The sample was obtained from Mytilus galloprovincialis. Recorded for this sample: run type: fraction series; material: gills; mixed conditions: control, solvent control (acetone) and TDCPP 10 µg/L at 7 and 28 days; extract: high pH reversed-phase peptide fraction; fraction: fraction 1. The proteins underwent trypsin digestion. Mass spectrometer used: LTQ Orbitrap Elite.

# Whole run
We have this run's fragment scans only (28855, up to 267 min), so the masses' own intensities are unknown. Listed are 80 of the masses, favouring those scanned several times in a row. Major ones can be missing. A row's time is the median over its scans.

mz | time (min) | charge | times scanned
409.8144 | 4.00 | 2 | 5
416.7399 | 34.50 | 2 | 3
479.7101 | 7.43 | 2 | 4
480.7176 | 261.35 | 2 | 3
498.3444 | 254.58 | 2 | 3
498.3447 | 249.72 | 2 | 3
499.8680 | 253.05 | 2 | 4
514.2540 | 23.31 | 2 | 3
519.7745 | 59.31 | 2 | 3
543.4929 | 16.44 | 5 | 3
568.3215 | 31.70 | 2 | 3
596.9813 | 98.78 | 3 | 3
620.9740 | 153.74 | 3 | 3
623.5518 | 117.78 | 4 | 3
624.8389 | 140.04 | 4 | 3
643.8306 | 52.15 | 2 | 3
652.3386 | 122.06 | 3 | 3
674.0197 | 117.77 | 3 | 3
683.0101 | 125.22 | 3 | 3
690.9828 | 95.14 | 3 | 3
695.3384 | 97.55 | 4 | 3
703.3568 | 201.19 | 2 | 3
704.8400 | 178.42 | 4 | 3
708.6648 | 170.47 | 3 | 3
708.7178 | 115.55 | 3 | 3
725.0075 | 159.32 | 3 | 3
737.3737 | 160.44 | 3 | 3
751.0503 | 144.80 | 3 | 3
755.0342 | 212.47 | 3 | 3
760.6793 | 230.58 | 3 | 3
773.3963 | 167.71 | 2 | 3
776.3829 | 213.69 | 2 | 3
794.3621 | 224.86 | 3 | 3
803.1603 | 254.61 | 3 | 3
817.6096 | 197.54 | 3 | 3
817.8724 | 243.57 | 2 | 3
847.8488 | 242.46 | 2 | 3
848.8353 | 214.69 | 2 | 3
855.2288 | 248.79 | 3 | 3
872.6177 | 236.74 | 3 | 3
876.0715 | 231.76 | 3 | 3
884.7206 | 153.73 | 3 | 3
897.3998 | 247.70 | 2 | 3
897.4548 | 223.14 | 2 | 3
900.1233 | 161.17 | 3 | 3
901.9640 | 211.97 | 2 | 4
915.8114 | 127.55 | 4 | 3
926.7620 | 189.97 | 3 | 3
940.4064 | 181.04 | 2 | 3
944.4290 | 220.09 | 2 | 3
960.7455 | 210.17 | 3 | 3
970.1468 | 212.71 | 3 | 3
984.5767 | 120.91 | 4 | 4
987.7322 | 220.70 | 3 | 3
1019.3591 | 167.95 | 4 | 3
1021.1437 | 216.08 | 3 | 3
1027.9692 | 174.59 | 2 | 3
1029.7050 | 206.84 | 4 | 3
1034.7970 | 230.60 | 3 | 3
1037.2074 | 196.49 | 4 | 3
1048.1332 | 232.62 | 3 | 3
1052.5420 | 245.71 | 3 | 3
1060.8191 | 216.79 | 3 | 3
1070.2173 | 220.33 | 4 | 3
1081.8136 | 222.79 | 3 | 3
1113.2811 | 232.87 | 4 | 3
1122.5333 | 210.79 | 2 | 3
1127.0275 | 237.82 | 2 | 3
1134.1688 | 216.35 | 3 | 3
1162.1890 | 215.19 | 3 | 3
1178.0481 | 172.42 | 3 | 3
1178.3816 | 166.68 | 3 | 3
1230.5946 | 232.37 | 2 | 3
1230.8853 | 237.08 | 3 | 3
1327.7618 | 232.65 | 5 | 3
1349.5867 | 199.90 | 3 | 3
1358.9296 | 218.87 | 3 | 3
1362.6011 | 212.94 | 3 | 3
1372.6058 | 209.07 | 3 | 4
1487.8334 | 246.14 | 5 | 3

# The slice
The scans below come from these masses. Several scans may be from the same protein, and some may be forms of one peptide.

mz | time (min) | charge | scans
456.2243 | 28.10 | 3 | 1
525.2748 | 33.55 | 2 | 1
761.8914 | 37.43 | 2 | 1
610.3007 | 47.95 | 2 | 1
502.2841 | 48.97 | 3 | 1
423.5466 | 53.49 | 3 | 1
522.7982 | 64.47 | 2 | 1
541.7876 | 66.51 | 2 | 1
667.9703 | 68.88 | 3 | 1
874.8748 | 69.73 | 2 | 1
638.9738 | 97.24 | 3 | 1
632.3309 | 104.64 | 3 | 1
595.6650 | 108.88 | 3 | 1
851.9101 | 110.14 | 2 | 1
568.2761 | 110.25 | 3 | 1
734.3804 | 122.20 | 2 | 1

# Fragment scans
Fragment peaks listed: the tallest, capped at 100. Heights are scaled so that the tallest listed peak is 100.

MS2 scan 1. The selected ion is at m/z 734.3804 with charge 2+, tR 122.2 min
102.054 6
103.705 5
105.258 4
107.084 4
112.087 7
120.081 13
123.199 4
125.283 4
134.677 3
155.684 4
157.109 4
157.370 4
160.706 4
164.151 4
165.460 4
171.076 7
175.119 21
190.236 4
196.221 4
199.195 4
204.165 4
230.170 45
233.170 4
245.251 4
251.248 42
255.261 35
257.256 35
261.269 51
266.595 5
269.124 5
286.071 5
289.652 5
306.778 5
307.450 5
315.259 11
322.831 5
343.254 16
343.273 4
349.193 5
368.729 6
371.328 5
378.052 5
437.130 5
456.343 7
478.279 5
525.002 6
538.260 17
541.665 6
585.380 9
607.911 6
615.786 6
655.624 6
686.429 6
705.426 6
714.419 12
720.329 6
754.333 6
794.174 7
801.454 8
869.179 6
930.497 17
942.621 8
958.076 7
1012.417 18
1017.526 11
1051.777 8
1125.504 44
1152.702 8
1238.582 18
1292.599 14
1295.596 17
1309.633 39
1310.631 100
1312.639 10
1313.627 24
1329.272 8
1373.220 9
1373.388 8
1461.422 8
Explained peaks:
  102.054 imm(E)
  112.087 imm(R-NH3)
  120.081 imm(F)
  157.109 y1-H2O
  175.119 y1
  230.170 intact tag
  315.259 a1
  343.254 b1
  456.343 b2
  538.260 y4
  585.380 b3
  686.429 a4
  714.419 b4
  754.333 y6
  801.454 b5
  930.497 b6
  1012.417 y8
  1017.526 b7
  1125.504 y9
Putative IDs:
#1 (+229.16)-LLEESESFER, high, 99%
From: Signal transducer and activator of transcription 5B (MGAL_10B093427, A0A8B6GJB8)

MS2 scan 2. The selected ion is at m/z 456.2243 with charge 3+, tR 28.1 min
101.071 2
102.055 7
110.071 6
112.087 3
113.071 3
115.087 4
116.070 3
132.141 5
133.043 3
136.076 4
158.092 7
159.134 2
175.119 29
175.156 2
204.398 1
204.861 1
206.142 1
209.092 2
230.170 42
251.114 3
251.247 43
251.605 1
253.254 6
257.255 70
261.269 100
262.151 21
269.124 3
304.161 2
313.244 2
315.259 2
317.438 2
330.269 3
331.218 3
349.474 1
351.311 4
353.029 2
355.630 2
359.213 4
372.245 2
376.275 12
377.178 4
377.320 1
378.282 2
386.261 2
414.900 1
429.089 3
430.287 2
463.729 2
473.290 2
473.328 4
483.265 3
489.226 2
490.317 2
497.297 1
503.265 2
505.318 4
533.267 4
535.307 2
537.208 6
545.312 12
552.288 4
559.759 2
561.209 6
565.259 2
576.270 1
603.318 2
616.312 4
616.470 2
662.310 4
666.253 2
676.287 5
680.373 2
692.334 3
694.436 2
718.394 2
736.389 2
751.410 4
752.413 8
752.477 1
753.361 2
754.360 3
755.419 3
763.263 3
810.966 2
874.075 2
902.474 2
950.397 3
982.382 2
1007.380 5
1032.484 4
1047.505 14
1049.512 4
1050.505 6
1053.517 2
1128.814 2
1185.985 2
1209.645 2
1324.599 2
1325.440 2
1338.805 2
Explained peaks:
  102.055 imm(E)
  112.087 imm(R-NH3)
  133.043 imm(C(cam))
  158.092 y1-NH3
  175.119 y1
  230.170 intact tag
  262.151 y2
  315.259 a1
  377.178 y3
  430.287 b2
  537.208 y4
  545.312 b3
  676.287 y5-NH3
  1007.380 y8-NH3
Putative IDs:
#1 (+229.16)-ISDERC(+57.02)DSR, fairly high, 90%
From: Heparan sulfate proteoglycan 2 (Perlecan) (MGAL_10B082162, A0A8B6H9R0)

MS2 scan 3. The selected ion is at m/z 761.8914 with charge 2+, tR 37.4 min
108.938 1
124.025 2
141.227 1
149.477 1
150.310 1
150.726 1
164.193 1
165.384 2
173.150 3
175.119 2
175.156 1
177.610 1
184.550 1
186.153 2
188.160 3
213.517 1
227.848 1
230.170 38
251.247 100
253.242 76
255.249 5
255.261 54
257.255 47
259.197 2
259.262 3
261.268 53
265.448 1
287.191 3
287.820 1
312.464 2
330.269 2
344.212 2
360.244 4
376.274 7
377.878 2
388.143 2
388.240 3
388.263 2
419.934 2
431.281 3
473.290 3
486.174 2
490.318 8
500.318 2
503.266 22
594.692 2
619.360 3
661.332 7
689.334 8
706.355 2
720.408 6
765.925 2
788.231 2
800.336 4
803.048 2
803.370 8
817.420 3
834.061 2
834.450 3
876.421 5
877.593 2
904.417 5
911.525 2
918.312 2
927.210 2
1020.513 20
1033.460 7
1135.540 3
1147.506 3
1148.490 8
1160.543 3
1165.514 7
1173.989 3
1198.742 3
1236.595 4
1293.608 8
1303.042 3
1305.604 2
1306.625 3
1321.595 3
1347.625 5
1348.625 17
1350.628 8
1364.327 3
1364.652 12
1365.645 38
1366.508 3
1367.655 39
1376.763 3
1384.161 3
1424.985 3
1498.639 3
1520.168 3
Explained peaks:
  230.170 intact tag
  259.197 a1
  287.191 b1
  360.244 a2
  376.274 y1
  388.240 b2
  473.290 y2-NH3
  490.318 y2
  503.266 b3
  619.360 y3
  661.332 a5
  689.334 b5
  720.408 y4
  803.370 b6
  817.420 y5-NH3
  834.450 y5
  876.421 a7
  904.417 b7
  1020.513 y7
  1033.460 b8
  1135.540 y8
  1147.506 b9
  1236.595 y9
Putative IDs:
#1 (+229.16)-GTDGENTENK(+229.16), high, 99%
From: Creatine kinase (MGAL_10B074657, A0A8B6CKS3)

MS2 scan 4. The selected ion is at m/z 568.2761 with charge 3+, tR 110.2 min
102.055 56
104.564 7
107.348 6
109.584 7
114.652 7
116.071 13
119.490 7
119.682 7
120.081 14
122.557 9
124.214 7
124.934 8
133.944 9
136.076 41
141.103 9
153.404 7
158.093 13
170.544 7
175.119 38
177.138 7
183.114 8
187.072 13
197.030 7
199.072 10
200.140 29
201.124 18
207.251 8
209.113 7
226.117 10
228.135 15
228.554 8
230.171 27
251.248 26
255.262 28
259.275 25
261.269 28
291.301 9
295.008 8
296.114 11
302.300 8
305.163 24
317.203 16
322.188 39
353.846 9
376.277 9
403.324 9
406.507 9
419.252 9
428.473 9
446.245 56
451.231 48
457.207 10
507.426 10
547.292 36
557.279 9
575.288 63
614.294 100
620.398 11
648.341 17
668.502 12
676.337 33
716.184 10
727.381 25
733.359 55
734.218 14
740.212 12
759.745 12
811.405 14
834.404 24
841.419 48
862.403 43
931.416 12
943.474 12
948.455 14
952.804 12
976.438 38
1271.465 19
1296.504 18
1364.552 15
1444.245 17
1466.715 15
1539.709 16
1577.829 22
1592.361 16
Explained peaks:
  102.055 imm(E)
  120.081 imm(F)
  136.076 imm(Y)
  158.093 y1-NH3
  175.119 y1
  187.072 int GE
  200.140 int NL-CO
  226.117 y3 2+
  228.135 int NL
  230.171 intact tag
  305.163 y2-NH3
  317.203 b1
  322.188 y2
  446.245 b2
  451.231 y3
  547.292 a3
  557.279 b3-H2O
  575.288 b3
  614.294 y4
  648.341 a4
  676.337 b4
  727.381 y5
  733.359 b5
  834.404 a6
  841.419 y6
  862.403 b6
  976.438 b7
Putative IDs:
#1 (+229.16)-SEETGENLYEFR, high, 99%
From: Carboxylic ester hydrolase (MGAL_10B003787, A0A8B6FDR5)

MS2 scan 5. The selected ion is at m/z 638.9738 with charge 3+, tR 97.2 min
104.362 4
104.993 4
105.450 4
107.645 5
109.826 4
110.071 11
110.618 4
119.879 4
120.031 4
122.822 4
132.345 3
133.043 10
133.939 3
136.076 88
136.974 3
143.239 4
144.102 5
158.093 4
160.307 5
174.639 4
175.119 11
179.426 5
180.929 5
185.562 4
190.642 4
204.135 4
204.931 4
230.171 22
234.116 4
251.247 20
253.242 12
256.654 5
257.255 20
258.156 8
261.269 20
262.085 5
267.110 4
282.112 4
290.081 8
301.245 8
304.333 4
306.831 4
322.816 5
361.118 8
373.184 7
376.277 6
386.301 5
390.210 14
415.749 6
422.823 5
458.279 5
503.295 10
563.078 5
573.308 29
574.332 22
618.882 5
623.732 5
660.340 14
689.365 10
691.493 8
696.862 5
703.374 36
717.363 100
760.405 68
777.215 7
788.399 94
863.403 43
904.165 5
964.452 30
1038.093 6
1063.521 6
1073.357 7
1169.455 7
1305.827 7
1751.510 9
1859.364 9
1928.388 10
Explained peaks:
  133.043 imm(C(cam))
  136.076 imm(Y)
  158.093 y1-NH3
  175.119 y1
  230.171 intact tag
  258.156 y2-H2O
  262.085 int TC(+57.02)
  290.081 int C(+57.02)E
  301.245 a1
  361.118 int C(+57.02)EA
  373.184 y3-NH3
  390.210 y3
  458.279 b2
  503.295 y4
  573.308 b3
  574.332 y5
  660.340 b4
  689.365 a5
  703.374 y6
  717.363 b5
  760.405 a6
  788.399 b6
  863.403 y7
  964.452 y8
Putative IDs:
#1 (+229.16)-VEDSGAYTC(+57.02)EAINTR, high, 99%
From: Heparan sulfate proteoglycan 2 (Perlecan) (MGAL_10B082162, A0A8B6H9R0)

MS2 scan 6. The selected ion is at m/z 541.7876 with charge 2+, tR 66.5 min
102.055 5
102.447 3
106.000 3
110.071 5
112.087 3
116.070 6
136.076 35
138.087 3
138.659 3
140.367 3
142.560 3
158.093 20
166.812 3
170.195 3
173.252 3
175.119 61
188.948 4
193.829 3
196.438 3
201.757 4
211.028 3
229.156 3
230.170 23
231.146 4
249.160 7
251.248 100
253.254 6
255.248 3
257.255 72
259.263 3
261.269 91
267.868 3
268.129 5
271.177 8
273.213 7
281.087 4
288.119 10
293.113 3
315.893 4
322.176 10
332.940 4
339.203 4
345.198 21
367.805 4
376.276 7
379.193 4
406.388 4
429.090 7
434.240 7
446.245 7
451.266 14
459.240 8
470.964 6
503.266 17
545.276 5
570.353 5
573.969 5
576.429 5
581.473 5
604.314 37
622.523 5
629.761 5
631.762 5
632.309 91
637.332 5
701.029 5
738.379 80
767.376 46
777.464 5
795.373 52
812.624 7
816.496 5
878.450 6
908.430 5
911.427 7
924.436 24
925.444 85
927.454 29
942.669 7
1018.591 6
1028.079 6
Explained peaks:
  102.055 imm(E)
  112.087 imm(R-NH3)
  136.076 imm(Y)
  158.093 y1-NH3
  175.119 y1
  230.170 intact tag
  271.177 y2-NH3
  288.119 int TGE
  345.198 b1
  434.240 y3-NH3
  446.245 b2
  451.266 y3
  503.266 b3
  604.314 a4
  632.309 b4
  637.332 y5
  738.379 y6
  767.376 a5
  795.373 b5
Putative IDs:
#1 (+229.16)-DTGEYLR, medium, 75%
From: Very long-chain fatty acid transport protein (MGAL_10B004776, A0A8B6EA75), if the peptide is right

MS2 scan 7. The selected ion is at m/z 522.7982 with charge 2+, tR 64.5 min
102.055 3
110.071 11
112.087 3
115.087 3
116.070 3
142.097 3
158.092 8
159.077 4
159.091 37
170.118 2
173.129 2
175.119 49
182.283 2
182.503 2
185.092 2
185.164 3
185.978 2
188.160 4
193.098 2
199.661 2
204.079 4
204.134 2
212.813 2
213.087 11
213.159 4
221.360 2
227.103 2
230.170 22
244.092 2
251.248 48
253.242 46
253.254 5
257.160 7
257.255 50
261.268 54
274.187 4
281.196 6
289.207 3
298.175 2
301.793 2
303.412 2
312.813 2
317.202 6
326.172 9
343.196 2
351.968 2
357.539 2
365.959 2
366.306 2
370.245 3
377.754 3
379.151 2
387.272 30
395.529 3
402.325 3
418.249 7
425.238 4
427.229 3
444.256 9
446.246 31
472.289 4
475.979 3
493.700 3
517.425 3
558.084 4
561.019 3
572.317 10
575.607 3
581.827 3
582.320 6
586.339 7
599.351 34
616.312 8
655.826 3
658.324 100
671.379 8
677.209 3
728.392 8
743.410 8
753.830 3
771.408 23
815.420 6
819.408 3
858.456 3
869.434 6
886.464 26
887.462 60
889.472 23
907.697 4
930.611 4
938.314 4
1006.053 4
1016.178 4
Explained peaks:
  102.055 imm(E)
  112.087 imm(R-NH3)
  158.092 y1-NH3
  175.119 y1
  230.170 intact tag
  257.160 y2-NH3
  274.187 y2
  289.207 a1
  317.202 b1
  326.172 int PDL
  370.245 y3-NH3
  387.272 y3
  418.249 a2
  425.238 int PDLV
  446.246 b2
  582.320 y5-NH3
  599.351 y5
  658.324 b4
  728.392 y6
  743.410 a5
  771.408 b5
Putative IDs:
#1 (+229.16)-SEPDLVR, fairly high, 90%
From: FERM domain-containing protein (MGAL_10B020586, A0A8B6CA82)

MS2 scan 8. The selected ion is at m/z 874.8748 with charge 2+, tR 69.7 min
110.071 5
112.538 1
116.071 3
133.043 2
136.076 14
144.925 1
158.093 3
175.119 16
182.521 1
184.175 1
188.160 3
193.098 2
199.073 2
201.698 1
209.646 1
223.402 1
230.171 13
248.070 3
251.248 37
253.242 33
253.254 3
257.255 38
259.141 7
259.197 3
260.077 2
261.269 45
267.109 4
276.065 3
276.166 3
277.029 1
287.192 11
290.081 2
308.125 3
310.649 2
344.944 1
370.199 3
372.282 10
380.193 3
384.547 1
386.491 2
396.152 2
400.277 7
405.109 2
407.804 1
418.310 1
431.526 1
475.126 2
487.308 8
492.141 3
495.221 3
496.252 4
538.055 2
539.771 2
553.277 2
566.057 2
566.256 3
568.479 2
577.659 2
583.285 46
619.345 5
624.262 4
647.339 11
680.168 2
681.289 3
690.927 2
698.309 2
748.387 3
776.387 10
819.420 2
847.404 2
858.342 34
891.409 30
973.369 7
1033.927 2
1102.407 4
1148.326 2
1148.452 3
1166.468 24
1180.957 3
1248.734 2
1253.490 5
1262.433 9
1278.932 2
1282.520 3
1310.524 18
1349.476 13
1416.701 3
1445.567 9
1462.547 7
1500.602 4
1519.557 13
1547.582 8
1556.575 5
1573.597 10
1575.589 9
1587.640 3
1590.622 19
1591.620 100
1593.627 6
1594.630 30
Explained peaks:
  133.043 imm(C(cam))
  136.076 imm(Y)
  158.093 y1-NH3
  175.119 y1
  230.171 intact tag
  259.141 y2-NH3
  259.197 a1
  276.166 y2
  287.192 b1
  308.125 int SGY
  372.282 a2
  400.277 b2
  405.109 int C(+57.02)ED
  487.308 b3
  492.141 int SC(+57.02)ED
  496.252 y4
  566.256 y5-NH3
  583.285 y5
  619.345 a4
  647.339 b4
  681.289 y6-NH3
  698.309 y6
  748.387 a5
  776.387 b5
  858.342 y7
  891.409 b6
  973.369 y8
  1102.407 y9
  1148.452 b8-H2O
  1166.468 b8
  1253.490 b9
  1262.433 y10
  1282.520 a10
  1310.524 b10
  1349.476 y11
  1462.547 y12
Putative IDs:
#1 (+229.16)-GLSC(+57.02)EDC(+57.02)DSGYTR, high, 99%
From: Heparan sulfate proteoglycan 2 (Perlecan) (MGAL_10B082162, A0A8B6H9R0)

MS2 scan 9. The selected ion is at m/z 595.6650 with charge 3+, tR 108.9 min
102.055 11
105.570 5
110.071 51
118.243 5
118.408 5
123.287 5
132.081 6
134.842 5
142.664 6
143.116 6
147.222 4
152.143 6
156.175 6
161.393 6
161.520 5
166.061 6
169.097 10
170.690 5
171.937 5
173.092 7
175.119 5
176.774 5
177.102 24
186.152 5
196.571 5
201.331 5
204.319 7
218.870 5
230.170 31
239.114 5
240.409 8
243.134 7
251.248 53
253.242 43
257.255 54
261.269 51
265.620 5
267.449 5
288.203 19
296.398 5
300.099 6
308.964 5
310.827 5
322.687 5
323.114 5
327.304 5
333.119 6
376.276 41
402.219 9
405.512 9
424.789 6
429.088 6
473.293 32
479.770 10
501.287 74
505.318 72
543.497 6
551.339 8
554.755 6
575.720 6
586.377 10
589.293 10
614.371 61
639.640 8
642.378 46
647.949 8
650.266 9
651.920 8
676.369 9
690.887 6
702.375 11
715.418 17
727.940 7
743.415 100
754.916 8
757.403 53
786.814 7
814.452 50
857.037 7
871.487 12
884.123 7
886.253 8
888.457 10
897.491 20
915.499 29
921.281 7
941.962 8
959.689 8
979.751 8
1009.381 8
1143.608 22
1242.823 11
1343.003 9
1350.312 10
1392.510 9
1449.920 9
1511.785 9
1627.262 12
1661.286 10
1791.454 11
Explained peaks:
  102.055 imm(E)
  110.071 imm(H)
  173.092 int AT
  230.170 intact tag
  243.134 int IE
  376.276 y1
  402.219 b2
  473.293 a3
  501.287 b3
  505.318 y2
  586.377 a4
  614.371 b4
  642.378 y3
  715.418 a5
  743.415 b5
  757.403 y4
  814.452 b6
  897.491 b7-H2O
  915.499 b7
  1143.608 b9
Putative IDs:
#1 (+229.16)-DGVIEATIDHEK(+229.16), high, 99%
From: 26S proteasome regulatory subunit RPN3 (MGAL_10B088474, A0A8B6GHX0)

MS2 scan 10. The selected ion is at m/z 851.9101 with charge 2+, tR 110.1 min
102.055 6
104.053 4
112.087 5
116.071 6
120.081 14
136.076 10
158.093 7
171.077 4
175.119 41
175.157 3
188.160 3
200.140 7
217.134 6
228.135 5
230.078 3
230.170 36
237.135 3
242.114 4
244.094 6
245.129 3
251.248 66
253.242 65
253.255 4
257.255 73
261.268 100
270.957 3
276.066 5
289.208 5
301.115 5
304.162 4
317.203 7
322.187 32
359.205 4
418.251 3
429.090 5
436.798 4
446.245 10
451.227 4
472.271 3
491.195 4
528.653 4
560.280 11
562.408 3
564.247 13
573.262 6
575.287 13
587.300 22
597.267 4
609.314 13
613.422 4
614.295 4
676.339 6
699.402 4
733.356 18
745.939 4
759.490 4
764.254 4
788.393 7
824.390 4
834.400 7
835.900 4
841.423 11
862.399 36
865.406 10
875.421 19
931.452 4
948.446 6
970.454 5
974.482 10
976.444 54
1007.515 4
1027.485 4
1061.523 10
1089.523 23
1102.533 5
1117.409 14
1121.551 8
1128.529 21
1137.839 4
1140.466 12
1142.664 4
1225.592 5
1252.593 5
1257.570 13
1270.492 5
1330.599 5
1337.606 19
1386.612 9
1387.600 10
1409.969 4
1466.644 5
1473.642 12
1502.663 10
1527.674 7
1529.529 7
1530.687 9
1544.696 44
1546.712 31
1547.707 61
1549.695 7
The same neutral mass as scan 4, in a different charge state and at about the same time. Shared peaks include that scan's b5, b6, b7, y1, y2, y3, y4 and y6.
Explained peaks:
  102.055 imm(E)
  112.087 imm(R-NH3)
  120.081 imm(F)
  136.076 imm(Y)
  158.093 y1-NH3
  175.119 y1
  230.170 intact tag
  289.208 a1
  301.115 int GEN
  317.203 b1
  322.187 y2
  418.251 a2
  446.245 b2
  451.227 y3
  575.287 b3
  597.267 y4-NH3
  614.295 y4
  676.339 b4
  733.356 b5
  824.390 y6-NH3
  834.400 a6
  841.423 y6
  862.399 b6
  948.446 a7
  970.454 y7
  976.444 b7
  1027.485 y8
  1089.523 b8
  1128.529 y9
  1252.593 b9
  1257.570 y10
  1386.612 y11
Putative IDs:
#1 (+229.16)-SEETGENLYEFR, high, 99%
From: Carboxylic ester hydrolase (MGAL_10B003787, A0A8B6FDR5)
Likely co-fragmented peptide: (+229.16)-GANDFMC(+57.02)DEMER/2 at m/z 852.36, with y2 304.162, b3 472.271, y4 564.247, b4 587.300, b6 865.406, y8 1117.409, b8 1140.466

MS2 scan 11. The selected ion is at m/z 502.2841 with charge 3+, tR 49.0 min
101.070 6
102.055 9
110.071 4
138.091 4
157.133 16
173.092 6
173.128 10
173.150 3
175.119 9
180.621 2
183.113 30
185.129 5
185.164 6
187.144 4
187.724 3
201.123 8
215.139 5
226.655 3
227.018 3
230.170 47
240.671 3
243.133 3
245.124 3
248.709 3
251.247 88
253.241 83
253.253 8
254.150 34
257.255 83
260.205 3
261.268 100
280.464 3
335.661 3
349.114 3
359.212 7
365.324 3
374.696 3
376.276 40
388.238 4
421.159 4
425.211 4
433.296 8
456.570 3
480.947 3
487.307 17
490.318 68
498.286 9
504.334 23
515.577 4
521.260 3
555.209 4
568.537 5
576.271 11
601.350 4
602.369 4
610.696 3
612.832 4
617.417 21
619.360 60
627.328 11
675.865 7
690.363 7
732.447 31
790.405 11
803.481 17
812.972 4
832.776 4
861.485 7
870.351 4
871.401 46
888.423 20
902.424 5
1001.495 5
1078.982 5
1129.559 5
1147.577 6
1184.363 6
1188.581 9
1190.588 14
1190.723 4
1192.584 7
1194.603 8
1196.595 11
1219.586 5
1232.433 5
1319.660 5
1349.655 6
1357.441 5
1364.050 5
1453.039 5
Explained peaks:
  101.070 imm(Q)
  102.055 imm(E)
  230.170 intact tag
  359.212 b1
  376.276 y1
  487.307 y2-NH3
  498.286 b2-NH3
  504.334 y2
  617.417 y3
  627.328 b3-NH3
  732.447 y4
  861.485 y5
  871.401 b5-NH3
  888.423 b5
  1129.559 b7
Putative IDs:
#1 (+229.16)-EREEDLQK(+229.16), high, 99%
From: A-kinase anchor protein 2 C-terminal domain-containing protein (MGAL_10B064131, A0A8B6H5M6)

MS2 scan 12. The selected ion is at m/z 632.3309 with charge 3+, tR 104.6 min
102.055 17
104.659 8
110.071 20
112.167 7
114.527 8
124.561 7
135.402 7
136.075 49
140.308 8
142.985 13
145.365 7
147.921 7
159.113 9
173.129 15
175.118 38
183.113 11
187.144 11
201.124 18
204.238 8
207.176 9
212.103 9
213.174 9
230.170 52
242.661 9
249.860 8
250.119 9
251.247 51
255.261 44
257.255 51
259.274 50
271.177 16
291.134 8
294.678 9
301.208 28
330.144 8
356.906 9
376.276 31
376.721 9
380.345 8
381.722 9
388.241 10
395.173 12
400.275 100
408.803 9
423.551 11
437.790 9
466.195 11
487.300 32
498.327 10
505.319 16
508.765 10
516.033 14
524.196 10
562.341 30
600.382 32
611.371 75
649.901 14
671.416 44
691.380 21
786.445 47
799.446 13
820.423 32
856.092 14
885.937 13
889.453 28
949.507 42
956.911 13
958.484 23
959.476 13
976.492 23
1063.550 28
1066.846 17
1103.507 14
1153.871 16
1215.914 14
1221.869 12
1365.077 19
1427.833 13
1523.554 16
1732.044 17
Explained peaks:
  102.055 imm(E)
  136.075 imm(Y)
  230.170 intact tag
  301.208 b1
  376.276 y1
  400.275 b2
  505.319 y2
  562.341 y3
  611.371 b4
  691.380 y4
  820.423 y5
  889.453 b6
  958.484 b7-H2O
  959.476 b7-NH3
  976.492 b7
Putative IDs:
#1 (+229.16)-AVPNYDSVEEGEK(+229.16), high, 99%
From: Peroxisomal multifunctional enzyme type 2 (MGAL_10B024221, A0A8B6HP91)

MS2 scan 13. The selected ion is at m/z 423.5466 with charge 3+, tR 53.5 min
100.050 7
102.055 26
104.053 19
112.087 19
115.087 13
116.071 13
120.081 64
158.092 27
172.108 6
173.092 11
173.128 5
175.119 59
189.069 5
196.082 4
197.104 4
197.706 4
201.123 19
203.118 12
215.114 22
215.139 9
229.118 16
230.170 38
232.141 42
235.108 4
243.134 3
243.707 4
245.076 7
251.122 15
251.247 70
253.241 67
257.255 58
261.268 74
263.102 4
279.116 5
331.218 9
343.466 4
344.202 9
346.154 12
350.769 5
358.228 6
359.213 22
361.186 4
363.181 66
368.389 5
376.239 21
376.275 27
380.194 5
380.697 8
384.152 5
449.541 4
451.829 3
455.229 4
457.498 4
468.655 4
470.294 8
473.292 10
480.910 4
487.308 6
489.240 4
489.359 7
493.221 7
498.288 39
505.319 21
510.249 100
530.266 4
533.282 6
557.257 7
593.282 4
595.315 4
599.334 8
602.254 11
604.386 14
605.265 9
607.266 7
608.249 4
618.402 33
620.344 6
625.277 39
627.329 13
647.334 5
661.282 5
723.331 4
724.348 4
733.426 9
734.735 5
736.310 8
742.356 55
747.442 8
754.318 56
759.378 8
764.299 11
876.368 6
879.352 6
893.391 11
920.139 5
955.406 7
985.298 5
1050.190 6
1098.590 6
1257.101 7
Explained peaks:
  102.055 imm(E)
  104.053 imm(M)
  112.087 imm(R-NH3)
  120.081 imm(F)
  158.092 y1-NH3
  175.119 y1
  189.069 int MG
  215.114 y2-NH3
  230.170 intact tag
  232.141 y2
  235.108 int DF-CO
  245.076 int ED
  251.122 int FM-CO
  263.102 int DF
  279.116 int FM
  331.218 a1
  346.154 y3-NH3
  359.213 b1
  363.181 y3
  380.194 b4 2+
  493.221 y4-NH3
  498.288 b2-NH3
  510.249 y4
  607.266 y5-H2O
  608.249 y5-NH3
  625.277 y5
  627.329 b3-NH3
  736.310 y6-H2O
  742.356 b4-NH3
  754.318 y6
  759.378 b4
  893.391 y7-NH3
Putative IDs:
#1 (+229.16)-EREDFMGR, high, 99%
From: IF rod domain-containing protein (MGAL_10B045472, A0A8B6FYZ0)

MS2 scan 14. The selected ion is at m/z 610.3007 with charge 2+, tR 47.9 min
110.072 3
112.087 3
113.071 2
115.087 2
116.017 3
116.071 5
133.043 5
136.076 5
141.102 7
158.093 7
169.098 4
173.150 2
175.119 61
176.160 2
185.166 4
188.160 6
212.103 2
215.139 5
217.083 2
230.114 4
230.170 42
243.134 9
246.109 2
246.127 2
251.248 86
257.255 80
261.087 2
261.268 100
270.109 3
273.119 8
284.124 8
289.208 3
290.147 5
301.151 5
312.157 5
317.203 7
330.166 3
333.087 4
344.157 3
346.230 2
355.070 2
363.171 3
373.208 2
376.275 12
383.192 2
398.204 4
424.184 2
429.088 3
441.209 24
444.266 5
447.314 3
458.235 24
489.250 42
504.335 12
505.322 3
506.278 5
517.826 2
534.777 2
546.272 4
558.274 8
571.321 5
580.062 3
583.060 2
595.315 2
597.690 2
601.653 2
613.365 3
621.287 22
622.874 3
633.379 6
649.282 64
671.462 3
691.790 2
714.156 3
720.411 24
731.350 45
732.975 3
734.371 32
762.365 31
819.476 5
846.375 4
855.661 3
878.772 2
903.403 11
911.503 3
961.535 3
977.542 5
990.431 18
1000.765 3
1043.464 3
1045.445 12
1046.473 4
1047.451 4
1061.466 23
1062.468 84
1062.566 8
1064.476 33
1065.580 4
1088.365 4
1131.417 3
Explained peaks:
  112.087 imm(R-NH3)
  133.043 imm(C(cam))
  158.093 y1-NH3
  175.119 y1
  230.170 intact tag
  273.119 y2-NH3
  284.124 int PAD
  289.208 a1
  290.147 y2
  317.203 b1
  333.087 int GDC(+57.02)
  344.157 y3-NH3
  346.230 a2
  441.209 y4-NH3
  458.235 y4
  489.250 b3
  571.321 y5
  621.287 a4
  649.282 b4
  731.350 y6
  734.371 a5
  762.365 b5
  846.375 y7
  903.403 y8
Putative IDs:
#1 (+229.16)-SGDC(+57.02)IPADR, high, 99%
From: Heparan sulfate proteoglycan 2 (Perlecan) (MGAL_10B082162, A0A8B6H9R0)

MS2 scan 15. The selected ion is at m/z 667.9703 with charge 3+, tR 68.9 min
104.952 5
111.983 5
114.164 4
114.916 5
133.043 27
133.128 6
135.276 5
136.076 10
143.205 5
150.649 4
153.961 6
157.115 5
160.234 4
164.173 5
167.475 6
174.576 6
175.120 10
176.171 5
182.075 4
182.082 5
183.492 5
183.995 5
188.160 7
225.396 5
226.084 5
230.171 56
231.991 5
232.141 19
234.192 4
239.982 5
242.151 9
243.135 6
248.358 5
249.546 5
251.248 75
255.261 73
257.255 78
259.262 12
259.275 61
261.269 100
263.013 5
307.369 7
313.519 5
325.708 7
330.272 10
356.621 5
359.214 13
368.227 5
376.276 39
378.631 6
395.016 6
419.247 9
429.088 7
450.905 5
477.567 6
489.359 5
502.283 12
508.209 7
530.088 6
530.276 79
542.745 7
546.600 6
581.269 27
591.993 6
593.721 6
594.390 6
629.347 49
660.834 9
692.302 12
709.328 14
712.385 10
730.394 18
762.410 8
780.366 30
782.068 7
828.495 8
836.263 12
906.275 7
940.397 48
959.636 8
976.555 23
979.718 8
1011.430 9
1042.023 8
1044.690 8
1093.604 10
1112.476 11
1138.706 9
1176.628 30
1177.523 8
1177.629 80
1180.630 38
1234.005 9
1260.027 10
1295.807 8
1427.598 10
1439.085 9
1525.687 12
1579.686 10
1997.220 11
Explained peaks:
  133.043 imm(C(cam))
  136.076 imm(Y)
  175.120 y1
  230.171 intact tag
  232.141 y2
  502.283 a3
  530.276 b3
  581.269 y5
  629.347 b4
  692.302 y6-NH3
  709.328 y6
  712.385 b5-H2O
  730.394 b5
  780.366 y7
  940.397 y8
  1011.430 y9
  1112.476 y10
Putative IDs:
#1 (+229.16)-DGQVTC(+57.02)TAC(+57.02)AQGYEGR, high, 99%
From: Heparan sulfate proteoglycan 2 (Perlecan) (MGAL_10B082162, A0A8B6H9R0)

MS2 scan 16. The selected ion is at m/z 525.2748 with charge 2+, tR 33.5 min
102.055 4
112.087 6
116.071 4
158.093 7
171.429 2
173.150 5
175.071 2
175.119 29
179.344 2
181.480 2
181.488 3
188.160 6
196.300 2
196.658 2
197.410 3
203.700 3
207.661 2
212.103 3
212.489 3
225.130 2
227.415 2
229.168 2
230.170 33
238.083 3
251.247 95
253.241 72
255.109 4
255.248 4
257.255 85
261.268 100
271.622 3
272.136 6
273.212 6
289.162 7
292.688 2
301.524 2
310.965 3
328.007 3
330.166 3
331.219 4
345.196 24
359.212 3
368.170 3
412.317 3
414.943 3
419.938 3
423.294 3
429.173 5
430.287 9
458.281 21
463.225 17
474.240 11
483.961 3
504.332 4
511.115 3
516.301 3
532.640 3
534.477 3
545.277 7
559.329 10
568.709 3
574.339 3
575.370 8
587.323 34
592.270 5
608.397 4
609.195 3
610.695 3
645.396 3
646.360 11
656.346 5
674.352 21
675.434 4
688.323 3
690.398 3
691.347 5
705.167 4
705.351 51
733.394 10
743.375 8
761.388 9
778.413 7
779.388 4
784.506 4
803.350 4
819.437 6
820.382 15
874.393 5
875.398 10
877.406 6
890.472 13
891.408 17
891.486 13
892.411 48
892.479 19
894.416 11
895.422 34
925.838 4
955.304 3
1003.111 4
Explained peaks:
  102.055 imm(E)
  112.087 imm(R-NH3)
  158.093 y1-NH3
  175.119 y1
  230.170 intact tag
  272.136 y2-NH3
  289.162 y2
  330.166 int LES
  345.196 b1
  430.287 a2
  458.281 b2
  463.225 y4
  559.329 a3
  587.323 b3
  592.270 y5
  646.360 a4
  656.346 b4-H2O
  674.352 b4
  688.323 y6-NH3
  705.351 y6
  733.394 a5
  743.375 b5-H2O
  761.388 b5
Putative IDs:
#1 (+229.16)-DLESSNR, high, 99%
From: Glucose-6-phosphate 1-dehydrogenase (MGAL_10B052569, A0A8B6F4F8)

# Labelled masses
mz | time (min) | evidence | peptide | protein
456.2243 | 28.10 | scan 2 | (+229.16)-ISDERC(+57.02)DSR | Heparan sulfate proteoglycan 2 (Perlecan) (A0A8B6H9R0)
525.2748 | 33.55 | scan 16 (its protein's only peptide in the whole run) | (+229.16)-DLESSNR | Glucose-6-phosphate 1-dehydrogenase (A0A8B6F4F8) (rests on one peptide)
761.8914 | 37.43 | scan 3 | (+229.16)-GTDGENTENK(+229.16) | Creatine kinase (A0A8B6CKS3)
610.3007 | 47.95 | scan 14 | (+229.16)-SGDC(+57.02)IPADR | Heparan sulfate proteoglycan 2 (Perlecan) (A0A8B6H9R0)
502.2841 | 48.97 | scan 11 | (+229.16)-EREEDLQK(+229.16) | A-kinase anchor protein 2 C-terminal domain-containing protein (A0A8B6H5M6)
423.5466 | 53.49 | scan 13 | (+229.16)-EREDFMGR | IF rod domain-containing protein (A0A8B6FYZ0)
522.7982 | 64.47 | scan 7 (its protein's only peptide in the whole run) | (+229.16)-SEPDLVR | FERM domain-containing protein (A0A8B6CA82) (rests on one peptide)
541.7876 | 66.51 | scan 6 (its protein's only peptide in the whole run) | (+229.16)-DTGEYLR (uncertain) | Very long-chain fatty acid transport protein (A0A8B6EA75), if the peptide is right (rests on one peptide)
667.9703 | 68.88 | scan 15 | (+229.16)-DGQVTC(+57.02)TAC(+57.02)AQGYEGR | Heparan sulfate proteoglycan 2 (Perlecan) (A0A8B6H9R0)
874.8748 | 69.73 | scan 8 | (+229.16)-GLSC(+57.02)EDC(+57.02)DSGYTR | Heparan sulfate proteoglycan 2 (Perlecan) (A0A8B6H9R0)
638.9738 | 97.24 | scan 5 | (+229.16)-VEDSGAYTC(+57.02)EAINTR | Heparan sulfate proteoglycan 2 (Perlecan) (A0A8B6H9R0)
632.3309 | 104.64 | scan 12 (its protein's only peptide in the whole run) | (+229.16)-AVPNYDSVEEGEK(+229.16) | Peroxisomal multifunctional enzyme type 2 (A0A8B6HP91) (rests on one peptide)
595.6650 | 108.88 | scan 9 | (+229.16)-DGVIEATIDHEK(+229.16) | 26S proteasome regulatory subunit RPN3 (A0A8B6GHX0)
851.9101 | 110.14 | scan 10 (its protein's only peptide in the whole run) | (+229.16)-SEETGENLYEFR | Carboxylic ester hydrolase (A0A8B6FDR5) (rests on one peptide)
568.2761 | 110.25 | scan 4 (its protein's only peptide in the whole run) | (+229.16)-SEETGENLYEFR | Carboxylic ester hydrolase (A0A8B6FDR5) (rests on one peptide)
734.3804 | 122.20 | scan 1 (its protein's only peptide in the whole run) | (+229.16)-LLEESESFER | Signal transducer and activator of transcription 5B (A0A8B6GJB8) (rests on one peptide)

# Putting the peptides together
- Scans 2, 5, 8, 14 and 15: 5 peptides of Heparan sulfate proteoglycan 2 (Perlecan) (MGAL_10B082162, A0A8B6H9R0). These scans cover residues 810-818, 1124-1138, 1491-1506, 1528-1536 and 1796-1808 of its 2284 residues.